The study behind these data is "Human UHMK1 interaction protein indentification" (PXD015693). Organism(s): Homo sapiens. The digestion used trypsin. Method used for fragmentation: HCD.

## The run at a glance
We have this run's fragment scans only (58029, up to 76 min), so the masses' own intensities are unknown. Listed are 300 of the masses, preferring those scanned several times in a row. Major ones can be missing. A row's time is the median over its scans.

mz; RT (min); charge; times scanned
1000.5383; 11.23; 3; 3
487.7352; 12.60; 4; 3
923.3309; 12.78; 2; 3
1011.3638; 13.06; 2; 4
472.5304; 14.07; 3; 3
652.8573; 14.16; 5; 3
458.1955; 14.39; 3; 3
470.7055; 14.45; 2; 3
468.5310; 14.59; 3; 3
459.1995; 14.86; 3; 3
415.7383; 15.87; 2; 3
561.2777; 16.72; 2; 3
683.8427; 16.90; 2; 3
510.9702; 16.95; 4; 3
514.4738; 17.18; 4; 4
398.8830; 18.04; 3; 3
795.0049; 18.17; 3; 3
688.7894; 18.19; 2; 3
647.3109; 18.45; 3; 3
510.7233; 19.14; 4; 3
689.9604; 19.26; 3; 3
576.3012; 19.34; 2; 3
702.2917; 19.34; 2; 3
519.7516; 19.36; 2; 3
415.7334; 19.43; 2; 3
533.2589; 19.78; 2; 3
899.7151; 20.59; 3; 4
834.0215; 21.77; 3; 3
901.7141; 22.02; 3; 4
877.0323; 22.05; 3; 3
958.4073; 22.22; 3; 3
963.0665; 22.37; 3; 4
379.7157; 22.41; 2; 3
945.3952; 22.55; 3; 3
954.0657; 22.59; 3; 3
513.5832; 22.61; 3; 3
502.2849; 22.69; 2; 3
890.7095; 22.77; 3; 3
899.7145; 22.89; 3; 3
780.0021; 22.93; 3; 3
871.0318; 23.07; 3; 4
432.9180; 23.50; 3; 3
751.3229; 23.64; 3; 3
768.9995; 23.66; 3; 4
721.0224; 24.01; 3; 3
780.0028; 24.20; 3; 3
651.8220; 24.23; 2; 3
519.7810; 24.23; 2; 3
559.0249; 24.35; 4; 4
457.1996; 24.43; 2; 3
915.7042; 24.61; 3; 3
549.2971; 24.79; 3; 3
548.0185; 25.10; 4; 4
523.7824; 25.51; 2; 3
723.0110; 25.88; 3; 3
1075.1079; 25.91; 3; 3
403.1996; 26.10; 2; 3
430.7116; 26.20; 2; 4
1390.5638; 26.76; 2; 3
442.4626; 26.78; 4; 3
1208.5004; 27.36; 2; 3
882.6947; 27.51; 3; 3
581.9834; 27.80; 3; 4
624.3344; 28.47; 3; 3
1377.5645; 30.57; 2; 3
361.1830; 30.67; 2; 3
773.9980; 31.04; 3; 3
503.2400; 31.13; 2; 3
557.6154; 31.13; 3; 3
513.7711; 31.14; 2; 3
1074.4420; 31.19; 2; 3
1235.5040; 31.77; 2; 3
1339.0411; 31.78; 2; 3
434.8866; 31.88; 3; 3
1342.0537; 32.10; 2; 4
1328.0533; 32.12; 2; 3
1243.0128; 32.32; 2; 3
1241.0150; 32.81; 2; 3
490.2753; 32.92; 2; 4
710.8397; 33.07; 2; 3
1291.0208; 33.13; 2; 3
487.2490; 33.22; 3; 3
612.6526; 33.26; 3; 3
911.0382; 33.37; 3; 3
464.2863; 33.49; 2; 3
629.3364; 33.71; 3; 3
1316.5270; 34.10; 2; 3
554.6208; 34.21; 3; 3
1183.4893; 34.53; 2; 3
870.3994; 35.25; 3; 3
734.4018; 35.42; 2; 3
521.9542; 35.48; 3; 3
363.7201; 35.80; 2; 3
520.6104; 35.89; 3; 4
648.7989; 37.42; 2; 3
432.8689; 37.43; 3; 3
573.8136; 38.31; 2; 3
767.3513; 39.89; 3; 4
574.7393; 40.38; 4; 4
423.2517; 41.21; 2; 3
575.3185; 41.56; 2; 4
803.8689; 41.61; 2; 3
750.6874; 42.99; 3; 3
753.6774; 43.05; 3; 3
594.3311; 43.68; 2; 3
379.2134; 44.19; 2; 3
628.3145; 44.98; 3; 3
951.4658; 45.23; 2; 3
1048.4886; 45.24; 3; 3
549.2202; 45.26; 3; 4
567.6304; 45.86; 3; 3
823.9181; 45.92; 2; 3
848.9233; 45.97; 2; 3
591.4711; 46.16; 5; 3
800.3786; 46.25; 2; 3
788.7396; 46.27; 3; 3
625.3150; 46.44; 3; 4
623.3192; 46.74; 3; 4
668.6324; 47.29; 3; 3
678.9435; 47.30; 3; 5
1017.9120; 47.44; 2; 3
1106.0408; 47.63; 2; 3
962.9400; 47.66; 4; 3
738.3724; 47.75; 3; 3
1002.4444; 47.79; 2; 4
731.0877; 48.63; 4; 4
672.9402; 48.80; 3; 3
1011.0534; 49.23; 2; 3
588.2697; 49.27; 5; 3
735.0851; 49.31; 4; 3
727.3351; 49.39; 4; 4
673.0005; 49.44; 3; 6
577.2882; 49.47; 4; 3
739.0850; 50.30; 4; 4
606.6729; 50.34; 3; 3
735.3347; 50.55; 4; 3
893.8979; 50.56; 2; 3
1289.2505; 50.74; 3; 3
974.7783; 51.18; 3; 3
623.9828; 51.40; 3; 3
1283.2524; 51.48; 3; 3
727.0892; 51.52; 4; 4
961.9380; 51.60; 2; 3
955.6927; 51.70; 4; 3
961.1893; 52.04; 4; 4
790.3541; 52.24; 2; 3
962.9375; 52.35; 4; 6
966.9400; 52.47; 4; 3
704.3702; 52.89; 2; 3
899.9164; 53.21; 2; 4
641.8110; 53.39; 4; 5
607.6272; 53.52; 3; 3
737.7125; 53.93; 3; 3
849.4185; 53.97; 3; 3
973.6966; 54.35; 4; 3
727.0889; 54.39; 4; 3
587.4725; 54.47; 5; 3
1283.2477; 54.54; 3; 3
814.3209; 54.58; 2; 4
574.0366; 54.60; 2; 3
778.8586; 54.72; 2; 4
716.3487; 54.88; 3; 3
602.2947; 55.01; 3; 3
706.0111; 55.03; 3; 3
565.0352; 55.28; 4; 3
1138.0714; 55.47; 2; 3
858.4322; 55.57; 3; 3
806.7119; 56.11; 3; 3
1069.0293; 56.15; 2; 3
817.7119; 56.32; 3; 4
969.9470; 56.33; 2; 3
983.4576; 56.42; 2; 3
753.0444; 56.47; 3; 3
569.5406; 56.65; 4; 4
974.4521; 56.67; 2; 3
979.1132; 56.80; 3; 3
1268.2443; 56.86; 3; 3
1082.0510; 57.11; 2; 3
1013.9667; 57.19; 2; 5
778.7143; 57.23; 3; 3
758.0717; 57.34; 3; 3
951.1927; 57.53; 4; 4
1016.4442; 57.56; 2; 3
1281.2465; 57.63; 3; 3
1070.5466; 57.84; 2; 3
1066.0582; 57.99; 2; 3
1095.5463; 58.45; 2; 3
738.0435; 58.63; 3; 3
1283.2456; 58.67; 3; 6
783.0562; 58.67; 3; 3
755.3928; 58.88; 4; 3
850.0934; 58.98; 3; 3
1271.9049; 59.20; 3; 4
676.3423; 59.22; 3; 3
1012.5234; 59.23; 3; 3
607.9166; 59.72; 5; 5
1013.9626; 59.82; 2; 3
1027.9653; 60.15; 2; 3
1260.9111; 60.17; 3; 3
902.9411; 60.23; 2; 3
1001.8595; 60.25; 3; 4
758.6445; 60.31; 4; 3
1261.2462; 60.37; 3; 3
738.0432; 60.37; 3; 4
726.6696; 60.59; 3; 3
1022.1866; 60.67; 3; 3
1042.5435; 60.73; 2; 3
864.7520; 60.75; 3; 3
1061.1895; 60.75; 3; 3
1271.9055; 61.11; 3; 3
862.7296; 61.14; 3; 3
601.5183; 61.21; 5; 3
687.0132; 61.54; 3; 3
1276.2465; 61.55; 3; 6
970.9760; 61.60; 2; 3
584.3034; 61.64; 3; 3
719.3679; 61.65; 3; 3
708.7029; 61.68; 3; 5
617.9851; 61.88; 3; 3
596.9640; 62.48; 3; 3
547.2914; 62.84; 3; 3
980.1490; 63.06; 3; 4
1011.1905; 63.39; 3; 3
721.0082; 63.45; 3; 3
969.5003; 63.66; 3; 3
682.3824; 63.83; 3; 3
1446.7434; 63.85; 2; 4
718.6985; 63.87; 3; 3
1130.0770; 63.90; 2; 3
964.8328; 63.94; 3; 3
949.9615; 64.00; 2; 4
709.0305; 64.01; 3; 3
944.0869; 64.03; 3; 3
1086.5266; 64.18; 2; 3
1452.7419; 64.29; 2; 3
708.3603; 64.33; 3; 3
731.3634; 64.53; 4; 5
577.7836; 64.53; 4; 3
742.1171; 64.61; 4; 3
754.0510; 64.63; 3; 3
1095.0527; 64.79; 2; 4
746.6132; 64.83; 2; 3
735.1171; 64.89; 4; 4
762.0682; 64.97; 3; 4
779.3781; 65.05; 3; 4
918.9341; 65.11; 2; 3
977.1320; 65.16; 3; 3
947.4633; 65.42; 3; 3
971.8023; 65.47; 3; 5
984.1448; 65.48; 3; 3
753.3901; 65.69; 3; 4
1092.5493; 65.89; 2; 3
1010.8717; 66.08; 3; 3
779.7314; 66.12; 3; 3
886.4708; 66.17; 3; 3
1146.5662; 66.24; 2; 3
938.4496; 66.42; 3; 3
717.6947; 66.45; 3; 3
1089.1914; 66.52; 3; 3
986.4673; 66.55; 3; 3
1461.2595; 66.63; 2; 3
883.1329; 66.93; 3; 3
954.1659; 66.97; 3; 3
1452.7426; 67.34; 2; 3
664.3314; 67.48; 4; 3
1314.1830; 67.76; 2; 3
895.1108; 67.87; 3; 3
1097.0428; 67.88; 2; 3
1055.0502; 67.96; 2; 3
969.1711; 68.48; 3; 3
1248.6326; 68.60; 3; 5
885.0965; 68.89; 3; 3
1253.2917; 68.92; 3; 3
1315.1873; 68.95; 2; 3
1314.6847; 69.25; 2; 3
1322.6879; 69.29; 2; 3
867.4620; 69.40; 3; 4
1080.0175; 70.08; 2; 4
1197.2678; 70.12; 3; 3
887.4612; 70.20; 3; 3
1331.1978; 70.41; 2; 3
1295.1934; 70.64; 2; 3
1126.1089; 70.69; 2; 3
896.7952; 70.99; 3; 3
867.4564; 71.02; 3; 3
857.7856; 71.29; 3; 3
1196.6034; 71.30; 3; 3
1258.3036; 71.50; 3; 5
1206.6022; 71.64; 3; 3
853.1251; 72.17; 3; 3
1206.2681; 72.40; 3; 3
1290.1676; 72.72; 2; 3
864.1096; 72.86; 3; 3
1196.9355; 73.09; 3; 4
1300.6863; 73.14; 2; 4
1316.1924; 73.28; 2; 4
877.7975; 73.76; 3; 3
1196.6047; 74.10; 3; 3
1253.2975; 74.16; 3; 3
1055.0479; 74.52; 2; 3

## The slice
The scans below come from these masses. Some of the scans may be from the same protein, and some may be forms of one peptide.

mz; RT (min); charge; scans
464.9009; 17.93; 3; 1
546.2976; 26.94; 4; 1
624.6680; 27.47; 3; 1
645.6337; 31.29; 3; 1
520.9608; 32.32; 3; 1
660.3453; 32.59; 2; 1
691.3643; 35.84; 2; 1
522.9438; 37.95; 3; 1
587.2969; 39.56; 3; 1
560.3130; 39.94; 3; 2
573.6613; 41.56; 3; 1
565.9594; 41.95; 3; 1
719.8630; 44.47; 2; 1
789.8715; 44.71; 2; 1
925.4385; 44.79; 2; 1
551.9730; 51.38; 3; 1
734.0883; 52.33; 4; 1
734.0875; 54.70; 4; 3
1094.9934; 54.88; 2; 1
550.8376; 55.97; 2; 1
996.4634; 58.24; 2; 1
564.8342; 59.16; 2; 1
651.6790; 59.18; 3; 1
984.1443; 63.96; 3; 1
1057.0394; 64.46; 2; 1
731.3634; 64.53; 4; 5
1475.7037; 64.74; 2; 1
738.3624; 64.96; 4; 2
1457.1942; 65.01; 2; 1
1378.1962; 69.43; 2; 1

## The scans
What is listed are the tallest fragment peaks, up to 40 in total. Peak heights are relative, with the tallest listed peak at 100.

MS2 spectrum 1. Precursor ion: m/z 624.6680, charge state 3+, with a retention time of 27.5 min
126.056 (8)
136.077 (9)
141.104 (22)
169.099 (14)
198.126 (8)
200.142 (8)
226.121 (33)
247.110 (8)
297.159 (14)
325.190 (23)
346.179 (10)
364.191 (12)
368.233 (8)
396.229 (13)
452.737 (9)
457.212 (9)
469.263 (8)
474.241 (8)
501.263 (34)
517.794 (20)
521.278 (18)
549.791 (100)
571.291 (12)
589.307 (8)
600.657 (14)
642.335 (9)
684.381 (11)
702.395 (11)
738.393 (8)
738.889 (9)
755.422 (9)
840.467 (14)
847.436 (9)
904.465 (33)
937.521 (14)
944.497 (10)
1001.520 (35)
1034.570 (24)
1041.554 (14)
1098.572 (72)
Peak annotations: no ion series assigned
Top candidate: no reliable match

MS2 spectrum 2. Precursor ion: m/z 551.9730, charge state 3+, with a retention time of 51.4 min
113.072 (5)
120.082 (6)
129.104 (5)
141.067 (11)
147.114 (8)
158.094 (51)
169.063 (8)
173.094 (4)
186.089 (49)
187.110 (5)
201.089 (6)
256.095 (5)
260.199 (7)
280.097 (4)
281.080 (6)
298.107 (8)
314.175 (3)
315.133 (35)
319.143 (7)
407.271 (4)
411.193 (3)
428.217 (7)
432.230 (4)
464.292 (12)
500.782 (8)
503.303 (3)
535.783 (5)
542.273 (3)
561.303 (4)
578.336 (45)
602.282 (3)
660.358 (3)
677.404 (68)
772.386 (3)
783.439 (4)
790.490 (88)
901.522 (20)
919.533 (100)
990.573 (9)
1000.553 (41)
Peak annotations: no ion series assigned
Top candidate: no confident match

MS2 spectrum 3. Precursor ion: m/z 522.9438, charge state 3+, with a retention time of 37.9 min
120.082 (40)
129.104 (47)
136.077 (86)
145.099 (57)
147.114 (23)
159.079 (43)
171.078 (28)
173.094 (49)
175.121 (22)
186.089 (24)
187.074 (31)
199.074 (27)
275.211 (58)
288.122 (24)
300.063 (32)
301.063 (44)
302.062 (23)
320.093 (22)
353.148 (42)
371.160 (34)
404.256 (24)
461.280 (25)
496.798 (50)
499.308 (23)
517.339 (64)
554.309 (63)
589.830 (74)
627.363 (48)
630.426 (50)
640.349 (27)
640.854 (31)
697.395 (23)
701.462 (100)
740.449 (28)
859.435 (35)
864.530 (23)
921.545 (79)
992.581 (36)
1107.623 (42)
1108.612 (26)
Peak annotations: y1 +K = 147.11; y2 +K = 275.21; y3 +E = 404.26; y4 +L = 517.34; y5 +I = 630.43; y6 +A = 701.46; y7 +Y = 864.53; y8 +G = 921.55; y8^2+ = 461.28; y9 +A = 992.58; y9^2+ = 496.80; y10 +D = 1107.62; y10^2+ = 554.31; y11^2+ +A = 589.83; y12^2+ +T = 640.35; b3 +ESA = 288.12; y1-H2O = 129.10; b2-H2O = 199.07; b4-H2O = 371.16; internal-AT-CO = 145.10; internal-SA = 159.08; internal-AT = 173.09; internal-AD = 187.07; Y immonium = 136.08; y12^2+ M+1 = 640.85
Top candidate: ESATADAGYAILEKK
Estimated probability: 0.99

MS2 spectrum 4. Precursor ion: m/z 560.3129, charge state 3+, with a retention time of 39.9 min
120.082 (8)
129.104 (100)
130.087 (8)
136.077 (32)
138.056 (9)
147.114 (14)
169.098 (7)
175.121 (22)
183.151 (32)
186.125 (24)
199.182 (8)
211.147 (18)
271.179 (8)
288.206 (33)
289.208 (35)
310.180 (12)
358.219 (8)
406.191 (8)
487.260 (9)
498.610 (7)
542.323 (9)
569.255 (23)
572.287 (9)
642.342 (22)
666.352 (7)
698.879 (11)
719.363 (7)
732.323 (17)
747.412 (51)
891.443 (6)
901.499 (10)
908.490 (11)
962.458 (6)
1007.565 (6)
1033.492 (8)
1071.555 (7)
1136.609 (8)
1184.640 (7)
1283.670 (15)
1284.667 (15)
Peak annotations: y1 +K = 147.11; y2 +Y = 310.18; y5 +QDI = 666.35; y7 +NK = 908.49; y8 +V = 1007.57; y9 +E = 1136.61; y10 +F = 1283.67; y10^2+ = 642.34; y11^2+ +I = 698.88; y12^2+ +P = 747.41; y12^3+ = 498.61; b2 +GK = 186.13; y1-H2O = 129.10; y1-NH3 = 130.09; b2-NH3 = 169.10; internal-PIF = 358.22; internal-PIFE = 487.26; F immonium = 120.08; Y immonium = 136.08; y10 M+1 = 1284.67
Top candidate: GKPIFEVNKQDIYK
Estimated probability: 0.99

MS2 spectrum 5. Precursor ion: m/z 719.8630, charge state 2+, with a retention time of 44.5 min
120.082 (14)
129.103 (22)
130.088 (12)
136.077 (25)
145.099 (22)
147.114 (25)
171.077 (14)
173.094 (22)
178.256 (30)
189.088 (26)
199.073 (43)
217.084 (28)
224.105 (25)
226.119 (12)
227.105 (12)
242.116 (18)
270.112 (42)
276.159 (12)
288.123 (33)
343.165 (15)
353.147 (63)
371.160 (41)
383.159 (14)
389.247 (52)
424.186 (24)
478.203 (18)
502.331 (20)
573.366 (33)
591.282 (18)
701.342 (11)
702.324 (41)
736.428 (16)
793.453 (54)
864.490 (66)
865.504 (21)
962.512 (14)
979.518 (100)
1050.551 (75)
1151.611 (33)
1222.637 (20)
Relative to scan 3, this peptide measures about 128.10 Da lighter. Recurring here: scan 3's b3 and y1. Shifted by that mass: that scan's y3 to 276.16 (y2 here), y4 to 389.25 (y3 here), y5 to 502.33 (y4 here), y6 to 573.37 (y5 here), y7 to 736.43 (y6 here).
Peak annotations: y1 +K = 147.11; y2 +E = 276.16; y3 +L = 389.25; y4 +I = 502.33; y5 +A = 573.37; y6 +Y = 736.43; y7 +G = 793.45; y8 +A = 864.49; y9 +D = 979.52; y10 +A = 1050.55; y11 +T = 1151.61; y12 +A = 1222.64; b2 +ES = 217.08; b3 +A = 288.12; y1-H2O = 129.10; y1-NH3 = 130.09; b2-H2O = 199.07; b3-H2O = 270.11; b4-H2O = 371.16; a2 = 189.09; internal-AT-CO = 145.10; internal-AT = 173.09; Y immonium = 136.08
Top candidate: ESATADAGYAILEK
Estimated probability: 0.99

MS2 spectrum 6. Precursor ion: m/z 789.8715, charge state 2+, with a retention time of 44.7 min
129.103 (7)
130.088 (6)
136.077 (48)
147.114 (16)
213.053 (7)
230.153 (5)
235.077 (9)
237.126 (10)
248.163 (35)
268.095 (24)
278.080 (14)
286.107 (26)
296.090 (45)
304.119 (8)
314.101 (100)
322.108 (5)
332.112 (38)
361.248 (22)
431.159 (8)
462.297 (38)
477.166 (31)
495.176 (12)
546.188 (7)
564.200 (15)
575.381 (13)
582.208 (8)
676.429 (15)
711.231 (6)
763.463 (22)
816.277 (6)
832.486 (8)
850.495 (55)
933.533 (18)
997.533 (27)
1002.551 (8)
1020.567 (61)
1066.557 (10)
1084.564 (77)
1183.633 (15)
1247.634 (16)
Peak annotations: y1 +K = 147.11; y2 +T = 248.16; y3 +L = 361.25; y4 +T = 462.30; y5 +L = 575.38; y6 +T = 676.43; y7 +S = 763.46; y8 +S = 850.50; y9 +M[+15.9949] = 997.53; y10 +S = 1084.56; y11 +Y = 1247.63; b3 +[+27.9949]-DST = 332.11; b4 +Y = 495.18; b5 +S = 582.21; b7 +M[+15.9949]S = 816.28; y1-H2O = 129.10; y1-NH3 = 130.09; y2-H2O = 230.15; y8-H2O = 832.49; y9-CH4SO = 933.53; y10-CH4SO = 1020.57; y10-H2O = 1066.56; y11-CH4SO = 1183.63; b2-H2O = 213.05; b3-H2O = 314.10; b4-H2O = 477.17; b5-H2O = 564.20; b6-H2O = 711.23; a3 = 304.12; internal-SM[+15.9949] = 235.08; internal-SM[+15.9949]S = 322.11; Y immonium = 136.08
Top candidate: [+27.9949]-DSTYSM[+15.9949]SSTLTLTK
Estimated probability: 0.85

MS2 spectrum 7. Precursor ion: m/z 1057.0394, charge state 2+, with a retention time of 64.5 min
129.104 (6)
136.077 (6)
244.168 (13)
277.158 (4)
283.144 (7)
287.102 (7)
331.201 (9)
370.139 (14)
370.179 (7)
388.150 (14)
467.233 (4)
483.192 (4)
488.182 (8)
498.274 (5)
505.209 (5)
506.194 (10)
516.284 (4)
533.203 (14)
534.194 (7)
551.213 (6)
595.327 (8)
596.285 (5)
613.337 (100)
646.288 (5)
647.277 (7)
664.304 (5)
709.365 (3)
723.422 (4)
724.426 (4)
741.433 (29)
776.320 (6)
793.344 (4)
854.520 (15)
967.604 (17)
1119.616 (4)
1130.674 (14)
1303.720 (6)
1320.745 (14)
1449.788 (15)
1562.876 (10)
Peak annotations: y12 = 1449.79; y13 +L = 1562.88; b3 +DGN = 287.10; b4 +T = 388.15; b5 +Y = 551.21; b6 +L = 664.30; b4-H2O = 370.14; b5-H2O = 533.20; b5-NH3 = 534.19; b6-H2O = 646.29; b6-NH3 = 647.28; internal-PGQ = 283.14; Y immonium = 136.08
Top candidate: DGNTYLSWLQQRPGQPPR
Estimated probability: 0.60

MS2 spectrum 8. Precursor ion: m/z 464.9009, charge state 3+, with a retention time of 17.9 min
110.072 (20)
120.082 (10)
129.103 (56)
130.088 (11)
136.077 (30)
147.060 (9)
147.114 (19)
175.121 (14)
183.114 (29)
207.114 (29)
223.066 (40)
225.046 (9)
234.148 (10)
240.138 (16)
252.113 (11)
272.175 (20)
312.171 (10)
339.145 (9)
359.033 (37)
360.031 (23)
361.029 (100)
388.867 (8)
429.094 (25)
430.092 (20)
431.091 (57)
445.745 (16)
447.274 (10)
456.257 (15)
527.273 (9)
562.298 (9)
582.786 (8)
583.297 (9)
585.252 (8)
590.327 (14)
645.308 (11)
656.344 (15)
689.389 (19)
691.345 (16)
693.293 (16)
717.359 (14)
Peak annotations: y1 +R = 175.12; y4 +GSK = 447.27; y5 +D = 562.30; y6 +E = 691.35; y8^2+ +AK = 445.75; y9^2+ +Y = 527.27; y10-H2O^2+ = 582.79; a2 = 183.11; Y immonium = 136.08
Top candidate: [-17.0265]-QVEYAKEDGSKR
Estimated probability: 0.99

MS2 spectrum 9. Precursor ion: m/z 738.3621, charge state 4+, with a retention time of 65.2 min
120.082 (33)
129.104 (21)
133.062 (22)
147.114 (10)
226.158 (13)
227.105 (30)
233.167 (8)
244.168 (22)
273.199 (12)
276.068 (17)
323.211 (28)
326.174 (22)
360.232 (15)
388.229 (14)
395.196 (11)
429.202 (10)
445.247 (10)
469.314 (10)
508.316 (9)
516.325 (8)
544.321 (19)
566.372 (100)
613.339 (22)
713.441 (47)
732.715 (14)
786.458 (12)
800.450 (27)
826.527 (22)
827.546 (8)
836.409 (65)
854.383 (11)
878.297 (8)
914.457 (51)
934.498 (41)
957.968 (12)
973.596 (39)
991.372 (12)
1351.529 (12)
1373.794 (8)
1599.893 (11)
Peak annotations: y1 +K = 147.11; y2 +P = 244.17; y4 +PK = 469.31; y5 +P = 566.37; y6 +F = 713.44; y7 +I = 826.53; y8 +F = 973.60; y12 = 1373.79; y14 +PE = 1599.89; y14^2+ = 800.45; b2 +DC[+57.0215] = 276.07; b7 = 878.30; b11 = 1351.53; y1-H2O = 129.10; y2-H2O = 226.16; internal-PE = 227.11; internal-PPK = 323.21; internal-VPE = 326.17; internal-VFI = 360.23; F immonium = 120.08
Top candidate: DC[+57.0215]GC[+57.0215]KPC[+57.0215]IC[+57.0215]TVPEVS[+27.9949]SVFIFPPKPK
Estimated probability: 0.45
Runners-up: DC[+57.0215]GC[+57.0215]KPC[+57.0215]IC[+57.0215]TVPEVSS[+27.9949]VFIFPPKPK (0.45)
These differ only in where the modification sits.

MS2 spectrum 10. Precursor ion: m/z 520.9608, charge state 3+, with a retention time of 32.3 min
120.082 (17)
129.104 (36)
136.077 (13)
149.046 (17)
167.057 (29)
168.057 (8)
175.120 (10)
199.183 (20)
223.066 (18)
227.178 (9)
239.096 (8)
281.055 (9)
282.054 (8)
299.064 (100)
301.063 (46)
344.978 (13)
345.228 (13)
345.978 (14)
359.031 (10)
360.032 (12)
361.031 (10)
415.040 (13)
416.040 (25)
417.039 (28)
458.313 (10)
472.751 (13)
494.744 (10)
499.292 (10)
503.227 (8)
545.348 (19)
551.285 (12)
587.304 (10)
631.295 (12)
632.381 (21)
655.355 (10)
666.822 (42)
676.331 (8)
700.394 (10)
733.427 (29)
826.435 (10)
Peak annotations: y1 +R = 175.12; y3 +AV = 345.23; y4 +L = 458.31; y5 +S = 545.35; y6 +S = 632.38; y7 +T = 733.43; b5 = 587.30; b6 +L = 700.39
Top candidate: IKNAC[+57.0215]LQTSSLAVR
Estimated probability: 0.99

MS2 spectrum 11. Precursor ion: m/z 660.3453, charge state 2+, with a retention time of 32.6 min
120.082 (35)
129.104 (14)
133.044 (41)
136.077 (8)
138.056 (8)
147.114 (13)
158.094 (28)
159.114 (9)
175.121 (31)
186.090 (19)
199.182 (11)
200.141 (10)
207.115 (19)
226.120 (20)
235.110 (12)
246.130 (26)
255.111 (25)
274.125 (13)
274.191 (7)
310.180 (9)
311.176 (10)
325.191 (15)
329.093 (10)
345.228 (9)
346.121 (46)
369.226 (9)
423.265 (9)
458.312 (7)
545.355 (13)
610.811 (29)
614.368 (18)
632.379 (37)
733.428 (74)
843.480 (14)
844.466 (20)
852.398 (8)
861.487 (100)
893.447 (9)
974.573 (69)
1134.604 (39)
Against scan 10, the neutral mass is about 241.18 Da lighter. Recurring here: scan 10's y1, y3, y4, y6 and y7. Moved by the same mass: that scan's b5 to 346.12 (b3 here).
Peak annotations: y1 +R = 175.12; y2 +V = 274.19; y3 +A = 345.23; y4 +L = 458.31; y6 +SS = 632.38; y7 +T = 733.43; y8 +Q = 861.49; y9 +L = 974.57; y10 +C[+57.0215] = 1134.60; b2 +NA = 186.09; b3 +C[+57.0215] = 346.12; y6-H2O = 614.37; y8-H2O = 843.48; y8-NH3 = 844.47; b3-NH3 = 329.09; a2 = 158.09; internal-C[+57.0215]L-CO = 246.13; internal-C[+57.0215]L = 274.13; C(cam) immonium = 133.04
Top candidate: NAC[+57.0215]LQTSSLAVR
Estimated probability: 0.99

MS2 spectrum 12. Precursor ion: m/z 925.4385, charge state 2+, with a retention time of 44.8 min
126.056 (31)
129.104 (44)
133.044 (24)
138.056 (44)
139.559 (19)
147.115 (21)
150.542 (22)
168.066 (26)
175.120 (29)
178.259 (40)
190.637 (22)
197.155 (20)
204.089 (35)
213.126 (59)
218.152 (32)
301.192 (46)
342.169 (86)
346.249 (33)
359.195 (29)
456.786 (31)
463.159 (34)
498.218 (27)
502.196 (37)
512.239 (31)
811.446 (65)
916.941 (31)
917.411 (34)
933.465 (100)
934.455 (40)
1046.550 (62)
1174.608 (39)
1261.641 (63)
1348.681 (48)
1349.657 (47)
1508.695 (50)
Peak annotations: y1 +K = 147.12; y2 +A = 218.15; y3 +K = 346.25; y8 = 933.47; y9 +L = 1046.55; y10 +Q = 1174.61; y11 +S = 1261.64; y12 +S = 1348.68; y13 +C[+57.0215] = 1508.70; b2 +[+27.9949]-IA = 213.13; b3 +E = 342.17; b8 = 917.41; y1-H2O = 129.10; C(cam) immonium = 133.04
Top candidate: [+27.9949]-IAEC[+57.0215]SSQLAEEEEKAK
Estimated probability: 0.85

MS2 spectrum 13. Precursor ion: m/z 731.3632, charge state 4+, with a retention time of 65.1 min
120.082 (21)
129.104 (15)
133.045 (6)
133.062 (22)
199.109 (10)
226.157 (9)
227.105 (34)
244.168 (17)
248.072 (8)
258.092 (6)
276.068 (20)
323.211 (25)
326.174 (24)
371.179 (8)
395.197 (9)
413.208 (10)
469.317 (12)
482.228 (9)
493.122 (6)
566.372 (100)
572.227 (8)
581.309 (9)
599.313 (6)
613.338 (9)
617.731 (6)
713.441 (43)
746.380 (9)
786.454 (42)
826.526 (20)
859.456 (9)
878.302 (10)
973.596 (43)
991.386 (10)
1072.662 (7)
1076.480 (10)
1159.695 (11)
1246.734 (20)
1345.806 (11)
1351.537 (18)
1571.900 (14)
Peak annotations: y2 +PK = 244.17; y4 +PK = 469.32; y5 +P = 566.37; y6 +F = 713.44; y7 +I = 826.53; y8 +F = 973.60; y9 +V = 1072.66; y10 +S = 1159.70; y11 +S = 1246.73; y12 +V = 1345.81; y14 +PE = 1571.90; y14^2+ = 786.45; b2 +DC[+57.0215] = 276.07; b4 +GC[+57.0215] = 493.12; b7 +KPC[+57.0215] = 878.30; b8 +I = 991.39; b11 +C[+57.0215]TV = 1351.54; y1-H2O = 129.10; y2-H2O = 226.16; b10-H2O^2+ = 617.73; a2 = 248.07; internal-PE-CO = 199.11; internal-PE = 227.11; internal-PC[+57.0215] = 258.09; internal-PPK = 323.21; internal-VPE = 326.17; internal-PC[+57.0215]I = 371.18; internal-PEVS = 413.21; internal-PEVSSV = 599.31; F immonium = 120.08; C(cam) immonium = 133.05
Top candidate: DC[+57.0215]GC[+57.0215]KPC[+57.0215]IC[+57.0215]TVPEVSSVFIFPPKPK
Estimated probability: 0.99

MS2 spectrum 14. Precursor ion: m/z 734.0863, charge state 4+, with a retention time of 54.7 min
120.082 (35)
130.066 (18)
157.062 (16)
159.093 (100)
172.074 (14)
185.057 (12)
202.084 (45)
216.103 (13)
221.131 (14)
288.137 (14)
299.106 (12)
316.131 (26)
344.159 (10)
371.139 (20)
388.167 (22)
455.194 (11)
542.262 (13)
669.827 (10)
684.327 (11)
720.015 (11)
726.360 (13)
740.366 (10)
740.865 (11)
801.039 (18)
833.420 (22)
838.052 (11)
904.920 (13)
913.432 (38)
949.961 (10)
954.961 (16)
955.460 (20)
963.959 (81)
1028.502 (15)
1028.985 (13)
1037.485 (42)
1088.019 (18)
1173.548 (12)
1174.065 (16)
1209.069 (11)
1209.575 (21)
Peak annotations: y4 = 542.26; y12^2+ = 740.37; y14^2+ +SV = 833.42; y15^2+ +C[+57.0215] = 913.43; y16^2+ +T = 963.96; y17^2+ +F = 1037.49; y18^2+ +T = 1088.02; y20^2+ +GN = 1173.55; y21^2+ +A = 1209.07; b2 +SN = 202.08; b3 +W = 388.17; y15-NH3^2+ = 904.92; y16-H2O^2+ = 954.96; y17-NH3^2+ = 1028.99; b2-NH3 = 185.06; b3-NH3 = 371.14; internal-GN = 172.07; internal-WE-CO = 288.14; internal-WE = 316.13; internal-AGNT = 344.16; F immonium = 120.08; W immonium = 159.09; y12^2+ M+1 = 740.87; y16-H2O^2+ M+1 = 955.46; y21^2+ M+1 = 1209.58
Top candidate: SNWEAGNTFTC[+57.0215]SVLHEGLHNHHTEK[+27.9949]
Estimated probability: 0.15
Runners-up: SNWEAGNTFTC[+57.0215]SVLHEGLHNHHT[+27.9949]EK (0.10); SNWEAGNTFTC[+57.0215]S[+27.9949]VLHEGLHNHHTEK (0.10)
These differ only in where the modification sits.

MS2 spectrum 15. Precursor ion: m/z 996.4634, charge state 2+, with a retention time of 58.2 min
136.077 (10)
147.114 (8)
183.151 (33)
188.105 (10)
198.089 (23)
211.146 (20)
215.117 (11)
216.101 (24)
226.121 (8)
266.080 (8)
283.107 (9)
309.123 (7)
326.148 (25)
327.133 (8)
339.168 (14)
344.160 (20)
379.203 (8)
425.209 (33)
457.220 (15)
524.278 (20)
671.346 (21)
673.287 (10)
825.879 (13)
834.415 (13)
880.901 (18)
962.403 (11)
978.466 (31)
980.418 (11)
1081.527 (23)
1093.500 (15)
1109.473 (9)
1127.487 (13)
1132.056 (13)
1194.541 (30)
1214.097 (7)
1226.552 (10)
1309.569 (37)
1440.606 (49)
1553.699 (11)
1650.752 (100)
Peak annotations: y1 +K = 147.11; y3 +YS[+27.9949] = 425.21; y4 +V = 524.28; y5 +F = 671.35; y6 +Y = 834.42; y8 +GS = 978.47; b2 +NT = 216.10; b3 +Q = 344.16; b2-H2O = 198.09; b3-H2O = 326.15; b3-NH3 = 327.13; a2 = 188.11; Y immonium = 136.08
Top candidate: NTQPIMNTNGSYFVYS[+27.9949]K
Estimated probability: 0.85

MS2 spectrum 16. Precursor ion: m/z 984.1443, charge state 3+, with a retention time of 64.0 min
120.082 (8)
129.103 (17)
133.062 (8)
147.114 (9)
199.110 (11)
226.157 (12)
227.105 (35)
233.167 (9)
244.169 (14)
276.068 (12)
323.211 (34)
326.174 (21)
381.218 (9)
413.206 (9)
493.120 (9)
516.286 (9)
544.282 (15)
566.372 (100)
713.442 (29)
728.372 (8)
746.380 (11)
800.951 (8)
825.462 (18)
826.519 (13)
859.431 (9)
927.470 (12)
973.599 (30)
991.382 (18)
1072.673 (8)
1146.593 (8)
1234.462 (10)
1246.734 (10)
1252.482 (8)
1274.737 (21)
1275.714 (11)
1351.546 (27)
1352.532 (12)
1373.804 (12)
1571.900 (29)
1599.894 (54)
Peak annotations: y1 +K = 147.11; y2 +P = 244.17; y5 +PPK = 566.37; y6 +F = 713.44; y7 +I = 826.52; y8 +F = 973.60; y9 +V = 1072.67; y11 +SS[+27.9949] = 1274.74; y12 +V = 1373.80; y14 +PE = 1599.89; b2 +DC[+57.0215] = 276.07; b4 +GC[+57.0215] = 493.12; b8 = 991.38; b10 +C[+57.0215]T = 1252.48; b11 +V = 1351.55; y1-H2O = 129.10; y2-H2O = 226.16; b10-H2O = 1234.46; internal-PE-CO = 199.11; internal-PE = 227.11; internal-PPK = 323.21; internal-VPE = 326.17; internal-PEVS = 413.21; F immonium = 120.08
Top candidate: DC[+57.0215]GC[+57.0215]KPC[+57.0215]IC[+57.0215]TVPEVSS[+27.9949]VFIFPPKPK
Estimated probability: 0.45
Runners-up: DC[+57.0215]GC[+57.0215]KPC[+57.0215]IC[+57.0215]TVPEVS[+27.9949]SVFIFPPKPK (0.45)
These differ only in where the modification sits.

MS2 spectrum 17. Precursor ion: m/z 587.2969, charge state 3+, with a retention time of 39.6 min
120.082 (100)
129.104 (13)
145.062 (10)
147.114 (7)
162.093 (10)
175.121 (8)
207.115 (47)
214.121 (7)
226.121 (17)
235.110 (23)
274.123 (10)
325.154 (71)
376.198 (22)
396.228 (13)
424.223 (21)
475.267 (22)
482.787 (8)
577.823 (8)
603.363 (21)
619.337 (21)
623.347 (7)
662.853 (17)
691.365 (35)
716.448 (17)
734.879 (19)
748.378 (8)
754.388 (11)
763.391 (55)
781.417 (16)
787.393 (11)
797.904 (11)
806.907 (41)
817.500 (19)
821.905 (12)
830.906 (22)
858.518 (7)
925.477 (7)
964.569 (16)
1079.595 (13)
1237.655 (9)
Peak annotations: y1 +R = 175.12; y10 = 1237.66; y10^2+ = 619.34; y11^2+ +S = 662.85; y12^2+ +G = 691.37; y13^2+ +S = 734.88; y14^2+ +G = 763.39; y15^2+ +S = 806.91; b2 +FS = 235.11; y14-H2O^2+ = 754.39; y15-H2O^2+ = 797.90; b3-H2O = 274.12; a2 = 207.12; internal-SG = 145.06; F immonium = 120.08
Top candidate: FSGSGSRTDFTLEISR
Estimated probability: 0.90

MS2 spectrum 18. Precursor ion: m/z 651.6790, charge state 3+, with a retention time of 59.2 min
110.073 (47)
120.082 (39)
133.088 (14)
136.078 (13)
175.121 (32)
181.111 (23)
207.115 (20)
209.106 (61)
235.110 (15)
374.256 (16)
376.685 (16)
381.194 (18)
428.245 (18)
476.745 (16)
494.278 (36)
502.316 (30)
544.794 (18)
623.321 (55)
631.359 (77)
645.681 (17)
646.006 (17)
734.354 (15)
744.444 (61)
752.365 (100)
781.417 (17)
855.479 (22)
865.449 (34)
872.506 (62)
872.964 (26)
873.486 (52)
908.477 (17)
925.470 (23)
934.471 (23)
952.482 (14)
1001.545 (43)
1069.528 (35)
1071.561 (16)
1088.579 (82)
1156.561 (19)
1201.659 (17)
Peak annotations: y1 +R = 175.12; y3 +AK = 374.26; y4 +Q = 502.32; y5 +E = 631.36; y6 +L = 744.44; y7 +Q = 872.51; y8 +E = 1001.55; y9 +S = 1088.58; y9^2+ = 544.79; y10 +L = 1201.66; y15^2+ = 872.96; y16^2+ +A = 908.48; b2 +HA = 209.11; b4 +TA = 381.19; b5 +L = 494.28; b6 +E = 623.32; b7 +E = 752.37; b7^2+ = 376.69; b8 +L = 865.45; b9 +S = 952.48; b9^2+ = 476.75; y7-NH3 = 855.48; y7-NH3^2+ = 428.25; y9-NH3 = 1071.56; b7-H2O = 734.35; b9-H2O = 934.47; a2 = 181.11; parent-H2O^3+ = 645.68; parent-NH3^3+ = 646.01; H immonium = 110.07
Top candidate: HATALEELSEQLEQAKR
Estimated probability: 0.99

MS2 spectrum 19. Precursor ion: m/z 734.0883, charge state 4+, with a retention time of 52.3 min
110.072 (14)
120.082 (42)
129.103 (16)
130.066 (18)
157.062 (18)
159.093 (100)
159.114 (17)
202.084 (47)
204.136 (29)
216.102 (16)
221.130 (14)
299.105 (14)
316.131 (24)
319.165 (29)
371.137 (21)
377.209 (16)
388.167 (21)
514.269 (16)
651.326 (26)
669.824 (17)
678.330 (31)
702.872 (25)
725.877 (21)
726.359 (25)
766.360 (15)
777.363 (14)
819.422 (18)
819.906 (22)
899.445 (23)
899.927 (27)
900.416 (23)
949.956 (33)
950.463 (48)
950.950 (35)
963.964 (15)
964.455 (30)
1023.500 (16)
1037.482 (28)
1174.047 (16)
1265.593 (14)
Peak annotations: y3 +TEK = 377.21; y4 +H = 514.27; y5 +H = 651.33; y11^2+ = 669.82; y12^2+ +L = 726.36; y14^2+ +SV = 819.42; y15^2+ +C[+57.0215] = 899.45; y16^2+ +T = 949.96; y17^2+ +F = 1023.50; b2 +SN = 202.08; b3 +W = 388.17; y1-H2O = 129.10; y2-NH3^2+ = 130.07; b3-NH3 = 371.14; internal-WE = 316.13; H immonium = 110.07; F immonium = 120.08; W immonium = 159.09; y16^2+ M+1 = 950.46
Top candidate: SNWEAGNT[+27.9949]FTC[+57.0215]SVLHEGLHNHHTEK
Estimated probability: 0.25
Runners-up: SNWEAGNTFT[+27.9949]C[+57.0215]SVLHEGLHNHHTEK (0.10)
These differ only in where the modification sits.

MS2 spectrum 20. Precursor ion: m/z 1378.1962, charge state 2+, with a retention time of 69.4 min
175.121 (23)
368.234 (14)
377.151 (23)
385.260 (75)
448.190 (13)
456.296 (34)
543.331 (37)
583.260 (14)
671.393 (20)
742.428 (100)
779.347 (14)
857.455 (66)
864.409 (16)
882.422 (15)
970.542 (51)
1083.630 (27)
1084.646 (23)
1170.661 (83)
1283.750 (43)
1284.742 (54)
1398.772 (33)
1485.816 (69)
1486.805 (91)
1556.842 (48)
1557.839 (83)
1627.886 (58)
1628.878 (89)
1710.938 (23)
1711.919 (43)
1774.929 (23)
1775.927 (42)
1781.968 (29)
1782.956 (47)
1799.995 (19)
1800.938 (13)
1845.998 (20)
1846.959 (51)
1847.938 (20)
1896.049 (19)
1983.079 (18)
Peak annotations: y1 +R = 175.12; y3 +PL = 385.26; y4 +A = 456.30; y5 +S = 543.33; y6 +Q = 671.39; y7 +A = 742.43; y8 +D = 857.46; y9 +L = 970.54; y10 +L = 1083.63; y11 +S = 1170.66; y12 +I = 1283.75; y13 +D = 1398.77; y14 +S = 1485.82; y15 +A = 1556.84; y16 +A = 1627.89; y17 +M[+15.9949] = 1774.93; y3-NH3 = 368.23; y18-CH4SO = 1781.97; b7-H2O = 779.35; internal-GTW[+31.9898] = 377.15; internal-AGTW[+31.9898] = 448.19; y12 M+1 = 1284.74; y15 M+1 = 1557.84; y16 M+1 = 1628.88; y17 M+1 = 1775.93; y18-CH4SO M+1 = 1782.96
Top candidate: VAGTW[+31.9898]YSLAM[+15.9949]AASDISLLDAQSAPLR
Estimated probability: 0.80

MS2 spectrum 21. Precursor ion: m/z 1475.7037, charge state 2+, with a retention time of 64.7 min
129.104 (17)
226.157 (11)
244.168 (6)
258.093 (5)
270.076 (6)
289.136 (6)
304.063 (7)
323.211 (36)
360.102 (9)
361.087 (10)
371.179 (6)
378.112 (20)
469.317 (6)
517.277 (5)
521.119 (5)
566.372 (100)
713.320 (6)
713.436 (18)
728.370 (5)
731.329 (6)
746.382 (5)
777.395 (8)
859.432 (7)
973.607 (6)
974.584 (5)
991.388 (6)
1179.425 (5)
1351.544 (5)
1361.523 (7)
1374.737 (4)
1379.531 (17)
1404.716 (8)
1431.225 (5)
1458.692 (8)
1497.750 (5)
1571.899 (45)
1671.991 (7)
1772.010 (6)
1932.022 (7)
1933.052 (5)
Peak annotations: y2 +PK = 244.17; y4 +PK = 469.32; y5 +P = 566.37; y6 +F = 713.44; y8 +FI = 973.61; y14 = 1571.90; y16 +TV = 1772.01; y17 +C[+57.0215] = 1932.02; b2 +[+27.9949]-DC[+57.0215] = 304.06; b3 +G = 361.09; b4 +C[+57.0215] = 521.12; b9 = 1179.43; b11 +TV = 1379.53; y1-H2O = 129.10; y2-H2O = 226.16; b11-H2O = 1361.52; a11 = 1351.54; internal-PC[+57.0215] = 258.09; internal-C[+57.0215]K = 289.14; internal-PPK = 323.21; internal-PC[+57.0215]I = 371.18; internal-PC[+57.0215]IC[+57.0215]TV = 731.33
Top candidate: [+27.9949]-DC[+57.0215]GC[+57.0215]KPC[+57.0215]IC[+57.0215]TVPEVSSVFIFPPKPK
Estimated probability: 0.30

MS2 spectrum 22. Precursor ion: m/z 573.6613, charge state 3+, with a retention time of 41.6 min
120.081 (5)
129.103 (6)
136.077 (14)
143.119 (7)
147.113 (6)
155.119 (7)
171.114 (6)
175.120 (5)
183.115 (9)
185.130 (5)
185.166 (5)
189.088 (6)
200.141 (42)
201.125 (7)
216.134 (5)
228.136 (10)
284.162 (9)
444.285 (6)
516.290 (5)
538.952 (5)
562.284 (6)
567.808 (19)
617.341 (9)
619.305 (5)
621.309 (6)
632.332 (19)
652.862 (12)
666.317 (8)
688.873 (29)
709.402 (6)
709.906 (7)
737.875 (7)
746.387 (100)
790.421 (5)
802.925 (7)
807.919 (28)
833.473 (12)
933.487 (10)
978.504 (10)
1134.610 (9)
Peak annotations: y1 +K = 147.11; y4 +PSI = 444.29; y8 = 833.47; y11 +SDV = 1134.61; y11^2+ = 567.81; y12^2+ +V = 617.34; y13^2+ +A = 652.86; y14^2+ +L = 709.40; b2 +TS = 189.09; y1-H2O = 129.10; b3-H2O = 284.16; y14^2+ M+1 = 709.91
Top candidate: TSILAVSDVSSSKPSIK
Estimated probability: 0.99

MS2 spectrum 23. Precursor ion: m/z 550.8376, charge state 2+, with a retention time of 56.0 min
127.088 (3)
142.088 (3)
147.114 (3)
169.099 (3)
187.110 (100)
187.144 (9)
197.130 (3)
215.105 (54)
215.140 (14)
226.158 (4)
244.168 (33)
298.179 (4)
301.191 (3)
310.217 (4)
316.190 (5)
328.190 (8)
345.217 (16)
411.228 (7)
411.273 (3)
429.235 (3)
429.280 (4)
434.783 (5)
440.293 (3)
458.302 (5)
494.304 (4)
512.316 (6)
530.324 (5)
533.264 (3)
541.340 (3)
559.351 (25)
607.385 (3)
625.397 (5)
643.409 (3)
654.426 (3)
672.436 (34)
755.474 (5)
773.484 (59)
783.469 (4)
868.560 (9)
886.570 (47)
Peak annotations: y1 +K = 147.11; y2 +P = 244.17; y3 +T = 345.22; y4 +L = 458.30; y5 +T = 559.35; y6 +I = 672.44; y7 +T = 773.48; y8 +L = 886.57; b2 +DV = 215.11; b3 +L = 328.19; b4 +T = 429.24; y2-H2O = 226.16; y4-H2O = 440.29; y5-H2O = 541.34; y6-H2O = 654.43; y7-H2O = 755.47; y8-H2O = 868.56; y8-H2O^2+ = 434.78; b4-H2O = 411.23; a2 = 187.11; internal-LT-CO = 187.14; internal-LT-H2O = 197.13; internal-LT = 215.14; internal-TIT-H2O = 298.18; internal-TIT = 316.19
Top candidate: DVLTITLTPK
Estimated probability: 0.99

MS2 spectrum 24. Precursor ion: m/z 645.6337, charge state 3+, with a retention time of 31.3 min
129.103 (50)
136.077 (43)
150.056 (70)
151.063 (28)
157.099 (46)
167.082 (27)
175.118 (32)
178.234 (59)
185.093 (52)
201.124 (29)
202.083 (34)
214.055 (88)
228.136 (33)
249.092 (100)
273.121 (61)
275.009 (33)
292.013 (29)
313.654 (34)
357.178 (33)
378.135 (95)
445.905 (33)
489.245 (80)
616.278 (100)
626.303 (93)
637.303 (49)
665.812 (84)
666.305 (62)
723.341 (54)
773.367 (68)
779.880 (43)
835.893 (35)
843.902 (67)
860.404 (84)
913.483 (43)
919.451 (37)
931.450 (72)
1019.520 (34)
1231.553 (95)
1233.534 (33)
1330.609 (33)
Peak annotations: y1 +R = 175.12; y4 +GQE = 489.25; y5 +H = 626.30; y5^2+ = 313.65; y6 +F = 773.37; y7 +S = 860.40; y8 +A = 931.45; y11 +GNE = 1231.55; y11^2+ = 616.28; y12 +V = 1330.61; y12^2+ = 665.81; y15^2+ +ELN = 843.90; b2 +TM[+15.9949] = 249.09; b3 +E = 378.14; b2-CH4SO = 185.09; internal-VG-CO = 129.10; internal-VG = 157.10; internal-LN = 228.14; internal-ELN = 357.18
Top candidate: TM[+15.9949]ELNVGNEASFHGQER
Estimated probability: 0.99

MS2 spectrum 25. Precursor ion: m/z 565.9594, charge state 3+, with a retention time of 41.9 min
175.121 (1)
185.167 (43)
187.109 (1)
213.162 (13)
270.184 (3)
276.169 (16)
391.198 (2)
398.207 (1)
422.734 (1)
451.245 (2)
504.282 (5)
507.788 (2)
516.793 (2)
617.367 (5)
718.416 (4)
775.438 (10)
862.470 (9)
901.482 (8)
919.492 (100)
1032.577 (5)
Peak annotations: no ion series assigned
Top candidate: unassigned

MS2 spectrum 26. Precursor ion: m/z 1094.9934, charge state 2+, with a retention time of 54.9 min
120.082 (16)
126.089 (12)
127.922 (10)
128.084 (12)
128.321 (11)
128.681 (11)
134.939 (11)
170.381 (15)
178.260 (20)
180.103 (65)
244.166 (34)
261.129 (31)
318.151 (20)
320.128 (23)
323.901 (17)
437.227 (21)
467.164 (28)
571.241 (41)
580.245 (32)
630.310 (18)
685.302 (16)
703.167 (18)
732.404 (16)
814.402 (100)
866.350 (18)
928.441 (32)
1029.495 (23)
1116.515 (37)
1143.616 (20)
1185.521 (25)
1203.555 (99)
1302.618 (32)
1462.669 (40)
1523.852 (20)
Peak annotations: y2 +PK = 244.17; y5 +EQE = 630.31; y7 +PS = 814.40; y8 +N = 928.44; y9 +T = 1029.50; y10 +S = 1116.52; y11 +S = 1203.56; y12 +V = 1302.62; y13 +C[+57.0215] = 1462.67; b2 +IM[+15.9949] = 261.13; b3 +G = 318.15; b5 +FD = 580.25; y11-H2O = 1185.52; internal-GFD = 320.13; internal-M[+15.9949]GFD = 467.16; internal-PSEQE = 571.24; F immonium = 120.08
Top candidate: IM[+15.9949]GFDFC[+57.0215]VSSTNPSEQEPK
Estimated probability: 0.99

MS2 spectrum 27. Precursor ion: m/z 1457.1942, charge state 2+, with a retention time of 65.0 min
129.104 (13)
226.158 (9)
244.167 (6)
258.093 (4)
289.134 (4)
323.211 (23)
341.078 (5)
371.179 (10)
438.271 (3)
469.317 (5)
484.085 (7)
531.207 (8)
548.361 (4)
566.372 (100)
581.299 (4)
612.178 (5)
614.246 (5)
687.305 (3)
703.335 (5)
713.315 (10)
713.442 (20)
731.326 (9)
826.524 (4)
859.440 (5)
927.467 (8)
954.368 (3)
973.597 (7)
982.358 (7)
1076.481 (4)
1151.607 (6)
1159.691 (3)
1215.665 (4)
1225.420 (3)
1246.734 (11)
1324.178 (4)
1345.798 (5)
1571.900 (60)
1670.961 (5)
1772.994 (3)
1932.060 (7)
Against scan 13, this peptide measures about 9.05 Da lighter. The peaks in common include scan 13's y5, y6, y7, y8, y10, y11, y12 and y14. Shifted by that mass: scan 13's b8 to 982.36.
Peak annotations: y2 +PK = 244.17; y4 +PK = 469.32; y5 +P = 566.37; y6 +F = 713.44; y7 +I = 826.52; y8 +F = 973.60; y10 +SV = 1159.69; y11 +S = 1246.73; y12 +V = 1345.80; y14 +PE = 1571.90; y15 +V = 1670.96; y17 +C[+57.0215]T = 1932.06; y20^2+ +PC[+57.0215]I = 1151.61; y21^2+ +K = 1215.67; b4 = 484.09; b5 +K = 612.18; b8 +PC[+57.0215]I = 982.36; y1-H2O = 129.10; y2-H2O = 226.16; b10-H2O = 1225.42; internal-PC[+57.0215] = 258.09; internal-PPK = 323.21; internal-PC[+57.0215]I = 371.18; internal-PC[+57.0215]IC[+57.0215] = 531.21; internal-PC[+57.0215]IC[+57.0215]TV = 731.33
Top candidate: DC[+57.0215]GC[+47.9847]KPC[+57.0215]IC[+57.0215]TVPEVSSVFIFPPKPK
Estimated probability: 0.85

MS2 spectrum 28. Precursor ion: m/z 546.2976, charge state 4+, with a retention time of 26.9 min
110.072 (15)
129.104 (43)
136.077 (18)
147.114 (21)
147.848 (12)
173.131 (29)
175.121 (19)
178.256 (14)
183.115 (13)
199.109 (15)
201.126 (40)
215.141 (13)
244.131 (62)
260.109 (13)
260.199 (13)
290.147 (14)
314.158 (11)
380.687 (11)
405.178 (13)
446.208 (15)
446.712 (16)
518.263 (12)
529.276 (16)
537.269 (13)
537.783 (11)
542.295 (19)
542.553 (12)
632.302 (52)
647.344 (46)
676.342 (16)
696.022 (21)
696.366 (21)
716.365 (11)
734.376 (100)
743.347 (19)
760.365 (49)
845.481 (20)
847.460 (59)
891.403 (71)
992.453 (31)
Peak annotations: y1 +K = 147.11; y6 = 647.34; y8 +DE = 891.40; y8^2+ = 446.21; y9 +T = 992.45; b7 = 734.38; b7-H2O = 716.37; y8^2+ M+1 = 446.71
Top candidate: DGLTISFTKILTDEAVSGWK with an M+1 precursor
Estimated probability: 0.75

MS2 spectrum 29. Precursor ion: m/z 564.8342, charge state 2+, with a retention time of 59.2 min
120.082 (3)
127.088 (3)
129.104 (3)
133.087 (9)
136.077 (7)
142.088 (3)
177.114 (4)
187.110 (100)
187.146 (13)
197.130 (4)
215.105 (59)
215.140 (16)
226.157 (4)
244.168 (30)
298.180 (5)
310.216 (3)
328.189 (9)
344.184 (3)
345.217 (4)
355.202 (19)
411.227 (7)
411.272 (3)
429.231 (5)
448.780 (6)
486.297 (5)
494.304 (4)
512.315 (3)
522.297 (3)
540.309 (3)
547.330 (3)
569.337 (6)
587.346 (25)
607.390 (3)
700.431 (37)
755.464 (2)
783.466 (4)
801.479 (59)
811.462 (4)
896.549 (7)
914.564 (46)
Compared with scan 23, this peptide measures about 27.99 Da heavier. Shared peaks include that scan's b2, b3 and y2. Moved by the same mass: that scan's y4 to 486.30, y5 to 587.35, y6 to 700.43, y7 to 801.48, y8 to 914.56.
Peak annotations: y2 +PK = 244.17; y4 +LT[+27.9949] = 486.30; y5 +T = 587.35; y6 +I = 700.43; y7 +T = 801.48; y8 +L = 914.56; b2 +DV = 215.11; b3 +L = 328.19; y1-H2O = 129.10; y2-H2O = 226.16; y3-H2O = 355.20; y5-H2O = 569.34; y7-H2O = 783.47; y8-H2O = 896.55; y8-H2O^2+ = 448.78; b4-H2O = 411.23; a2 = 187.11; internal-LT-CO = 187.15; internal-LT-H2O = 197.13; internal-LT = 215.14; internal-TLT[+27.9949] = 344.18
Top candidate: DVLTITLT[+27.9949]PK
Estimated probability: 0.60
Runners-up: DVLTIT[+27.9949]LTPK (0.15)
These differ only in where the modification sits.

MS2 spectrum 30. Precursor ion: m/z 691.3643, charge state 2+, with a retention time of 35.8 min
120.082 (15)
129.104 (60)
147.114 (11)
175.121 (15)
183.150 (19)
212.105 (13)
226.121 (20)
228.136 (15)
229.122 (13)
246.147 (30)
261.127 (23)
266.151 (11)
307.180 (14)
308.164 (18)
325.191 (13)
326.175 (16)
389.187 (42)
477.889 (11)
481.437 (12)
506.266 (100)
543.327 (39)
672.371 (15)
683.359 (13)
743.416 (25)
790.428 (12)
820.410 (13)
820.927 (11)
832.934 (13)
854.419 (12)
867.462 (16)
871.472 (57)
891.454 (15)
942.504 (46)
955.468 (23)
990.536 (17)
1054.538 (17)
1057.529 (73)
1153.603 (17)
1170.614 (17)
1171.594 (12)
Peak annotations: y1 +R = 175.12; y5 = 543.33; y6 +E = 672.37; y7 +A = 743.42; y9 +GA = 871.47; y10 +A = 942.50; y11 +D = 1057.53; y12 +L = 1170.61; b2 +NP = 212.11; b3 +L = 325.19; y12-NH3 = 1153.60; b3-H2O = 307.18; b3-NH3 = 308.16; internal-PLD = 326.18
Top candidate: NPLDAGAAEPIASR
Estimated probability: 0.99

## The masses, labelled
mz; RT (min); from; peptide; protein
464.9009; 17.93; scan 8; [-17.0265]-QVEYAKEDGSKR; SPIN1
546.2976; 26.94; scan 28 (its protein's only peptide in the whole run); DGLTISFTKILTDEAVSGWK with an M+1 precursor (uncertain); USP9X, if the peptide is right (rests on one peptide)
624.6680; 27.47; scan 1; unknown; -
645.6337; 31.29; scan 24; TM[+15.9949]ELNVGNEASFHGQER; RIF1
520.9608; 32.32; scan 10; IKNAC[+57.0215]LQTSSLAVR; SCYL2
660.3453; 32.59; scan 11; NAC[+57.0215]LQTSSLAVR; SCYL2
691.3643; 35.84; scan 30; NPLDAGAAEPIASR; CIT
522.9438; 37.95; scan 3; ESATADAGYAILEKK; RBM10
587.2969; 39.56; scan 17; FSGSGSRTDFTLEISR; -
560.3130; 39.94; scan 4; GKPIFEVNKQDIYK; SCYL2
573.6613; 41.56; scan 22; TSILAVSDVSSSKPSIK; ZNF638
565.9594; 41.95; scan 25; unknown; -
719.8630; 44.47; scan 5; ESATADAGYAILEK; RBM10
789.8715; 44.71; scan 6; [+27.9949]-DSTYSM[+15.9949]SSTLTLTK; -
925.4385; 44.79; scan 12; [+27.9949]-IAEC[+57.0215]SSQLAEEEEKAK; MYH10
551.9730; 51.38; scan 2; unknown; -
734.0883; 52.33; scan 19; SNWEAGNT[+27.9949]FTC[+57.0215]SVLHEGLHNHHTEK (only a guess); -
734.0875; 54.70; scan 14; SNWEAGNTFTC[+57.0215]SVLHEGLHNHHTEK[+27.9949] (only a guess); -
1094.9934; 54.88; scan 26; IM[+15.9949]GFDFC[+57.0215]VSSTNPSEQEPK; SCYL2
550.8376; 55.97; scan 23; DVLTITLTPK; -
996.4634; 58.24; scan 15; NTQPIMNTNGSYFVYS[+27.9949]K; -
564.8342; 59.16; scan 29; DVLTITLT[+27.9949]PK (uncertain); -
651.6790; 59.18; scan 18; HATALEELSEQLEQAKR; MYH10
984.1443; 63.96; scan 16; DC[+57.0215]GC[+57.0215]KPC[+57.0215]IC[+57.0215]TVPEVSS[+27.9949]VFIFPPKPK (site uncertain); -
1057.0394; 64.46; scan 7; DGNTYLSWLQQRPGQPPR (uncertain); IGKV2D-24 (or a close relative), if the peptide is right
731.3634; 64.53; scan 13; DC[+57.0215]GC[+57.0215]KPC[+57.0215]IC[+57.0215]TVPEVSSVFIFPPKPK; -
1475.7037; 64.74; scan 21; [+27.9949]-DC[+57.0215]GC[+57.0215]KPC[+57.0215]IC[+57.0215]TVPEVSSVFIFPPKPK (only a guess); -
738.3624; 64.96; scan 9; DC[+57.0215]GC[+57.0215]KPC[+57.0215]IC[+57.0215]TVPEVS[+27.9949]SVFIFPPKPK (site uncertain); -
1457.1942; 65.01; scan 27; DC[+57.0215]GC[+47.9847]KPC[+57.0215]IC[+57.0215]TVPEVSSVFIFPPKPK; -
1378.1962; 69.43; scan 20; VAGTW[+31.9898]YSLAM[+15.9949]AASDISLLDAQSAPLR (uncertain); LGB of Bos taurus, a contaminant, if the peptide is right

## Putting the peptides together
- Scans 3 and 5: 2 peptides of RNA-binding protein 10 (RBM10, P98175). These scans cover residues 686-700 of its 930 residues.
- Scans 4, 10, 11 and 26: 4 peptides of SCY1-like protein 2 (SCYL2, Q6P3W7). These scans cover residues 194-212, 263-276 and 492-505 of its 929 residues.
- Scans 12 and 18: 2 peptides of Myosin-10 (MYH10, P35580). These scans cover residues 1008-1023 and 1201-1217 of its 1976 residues.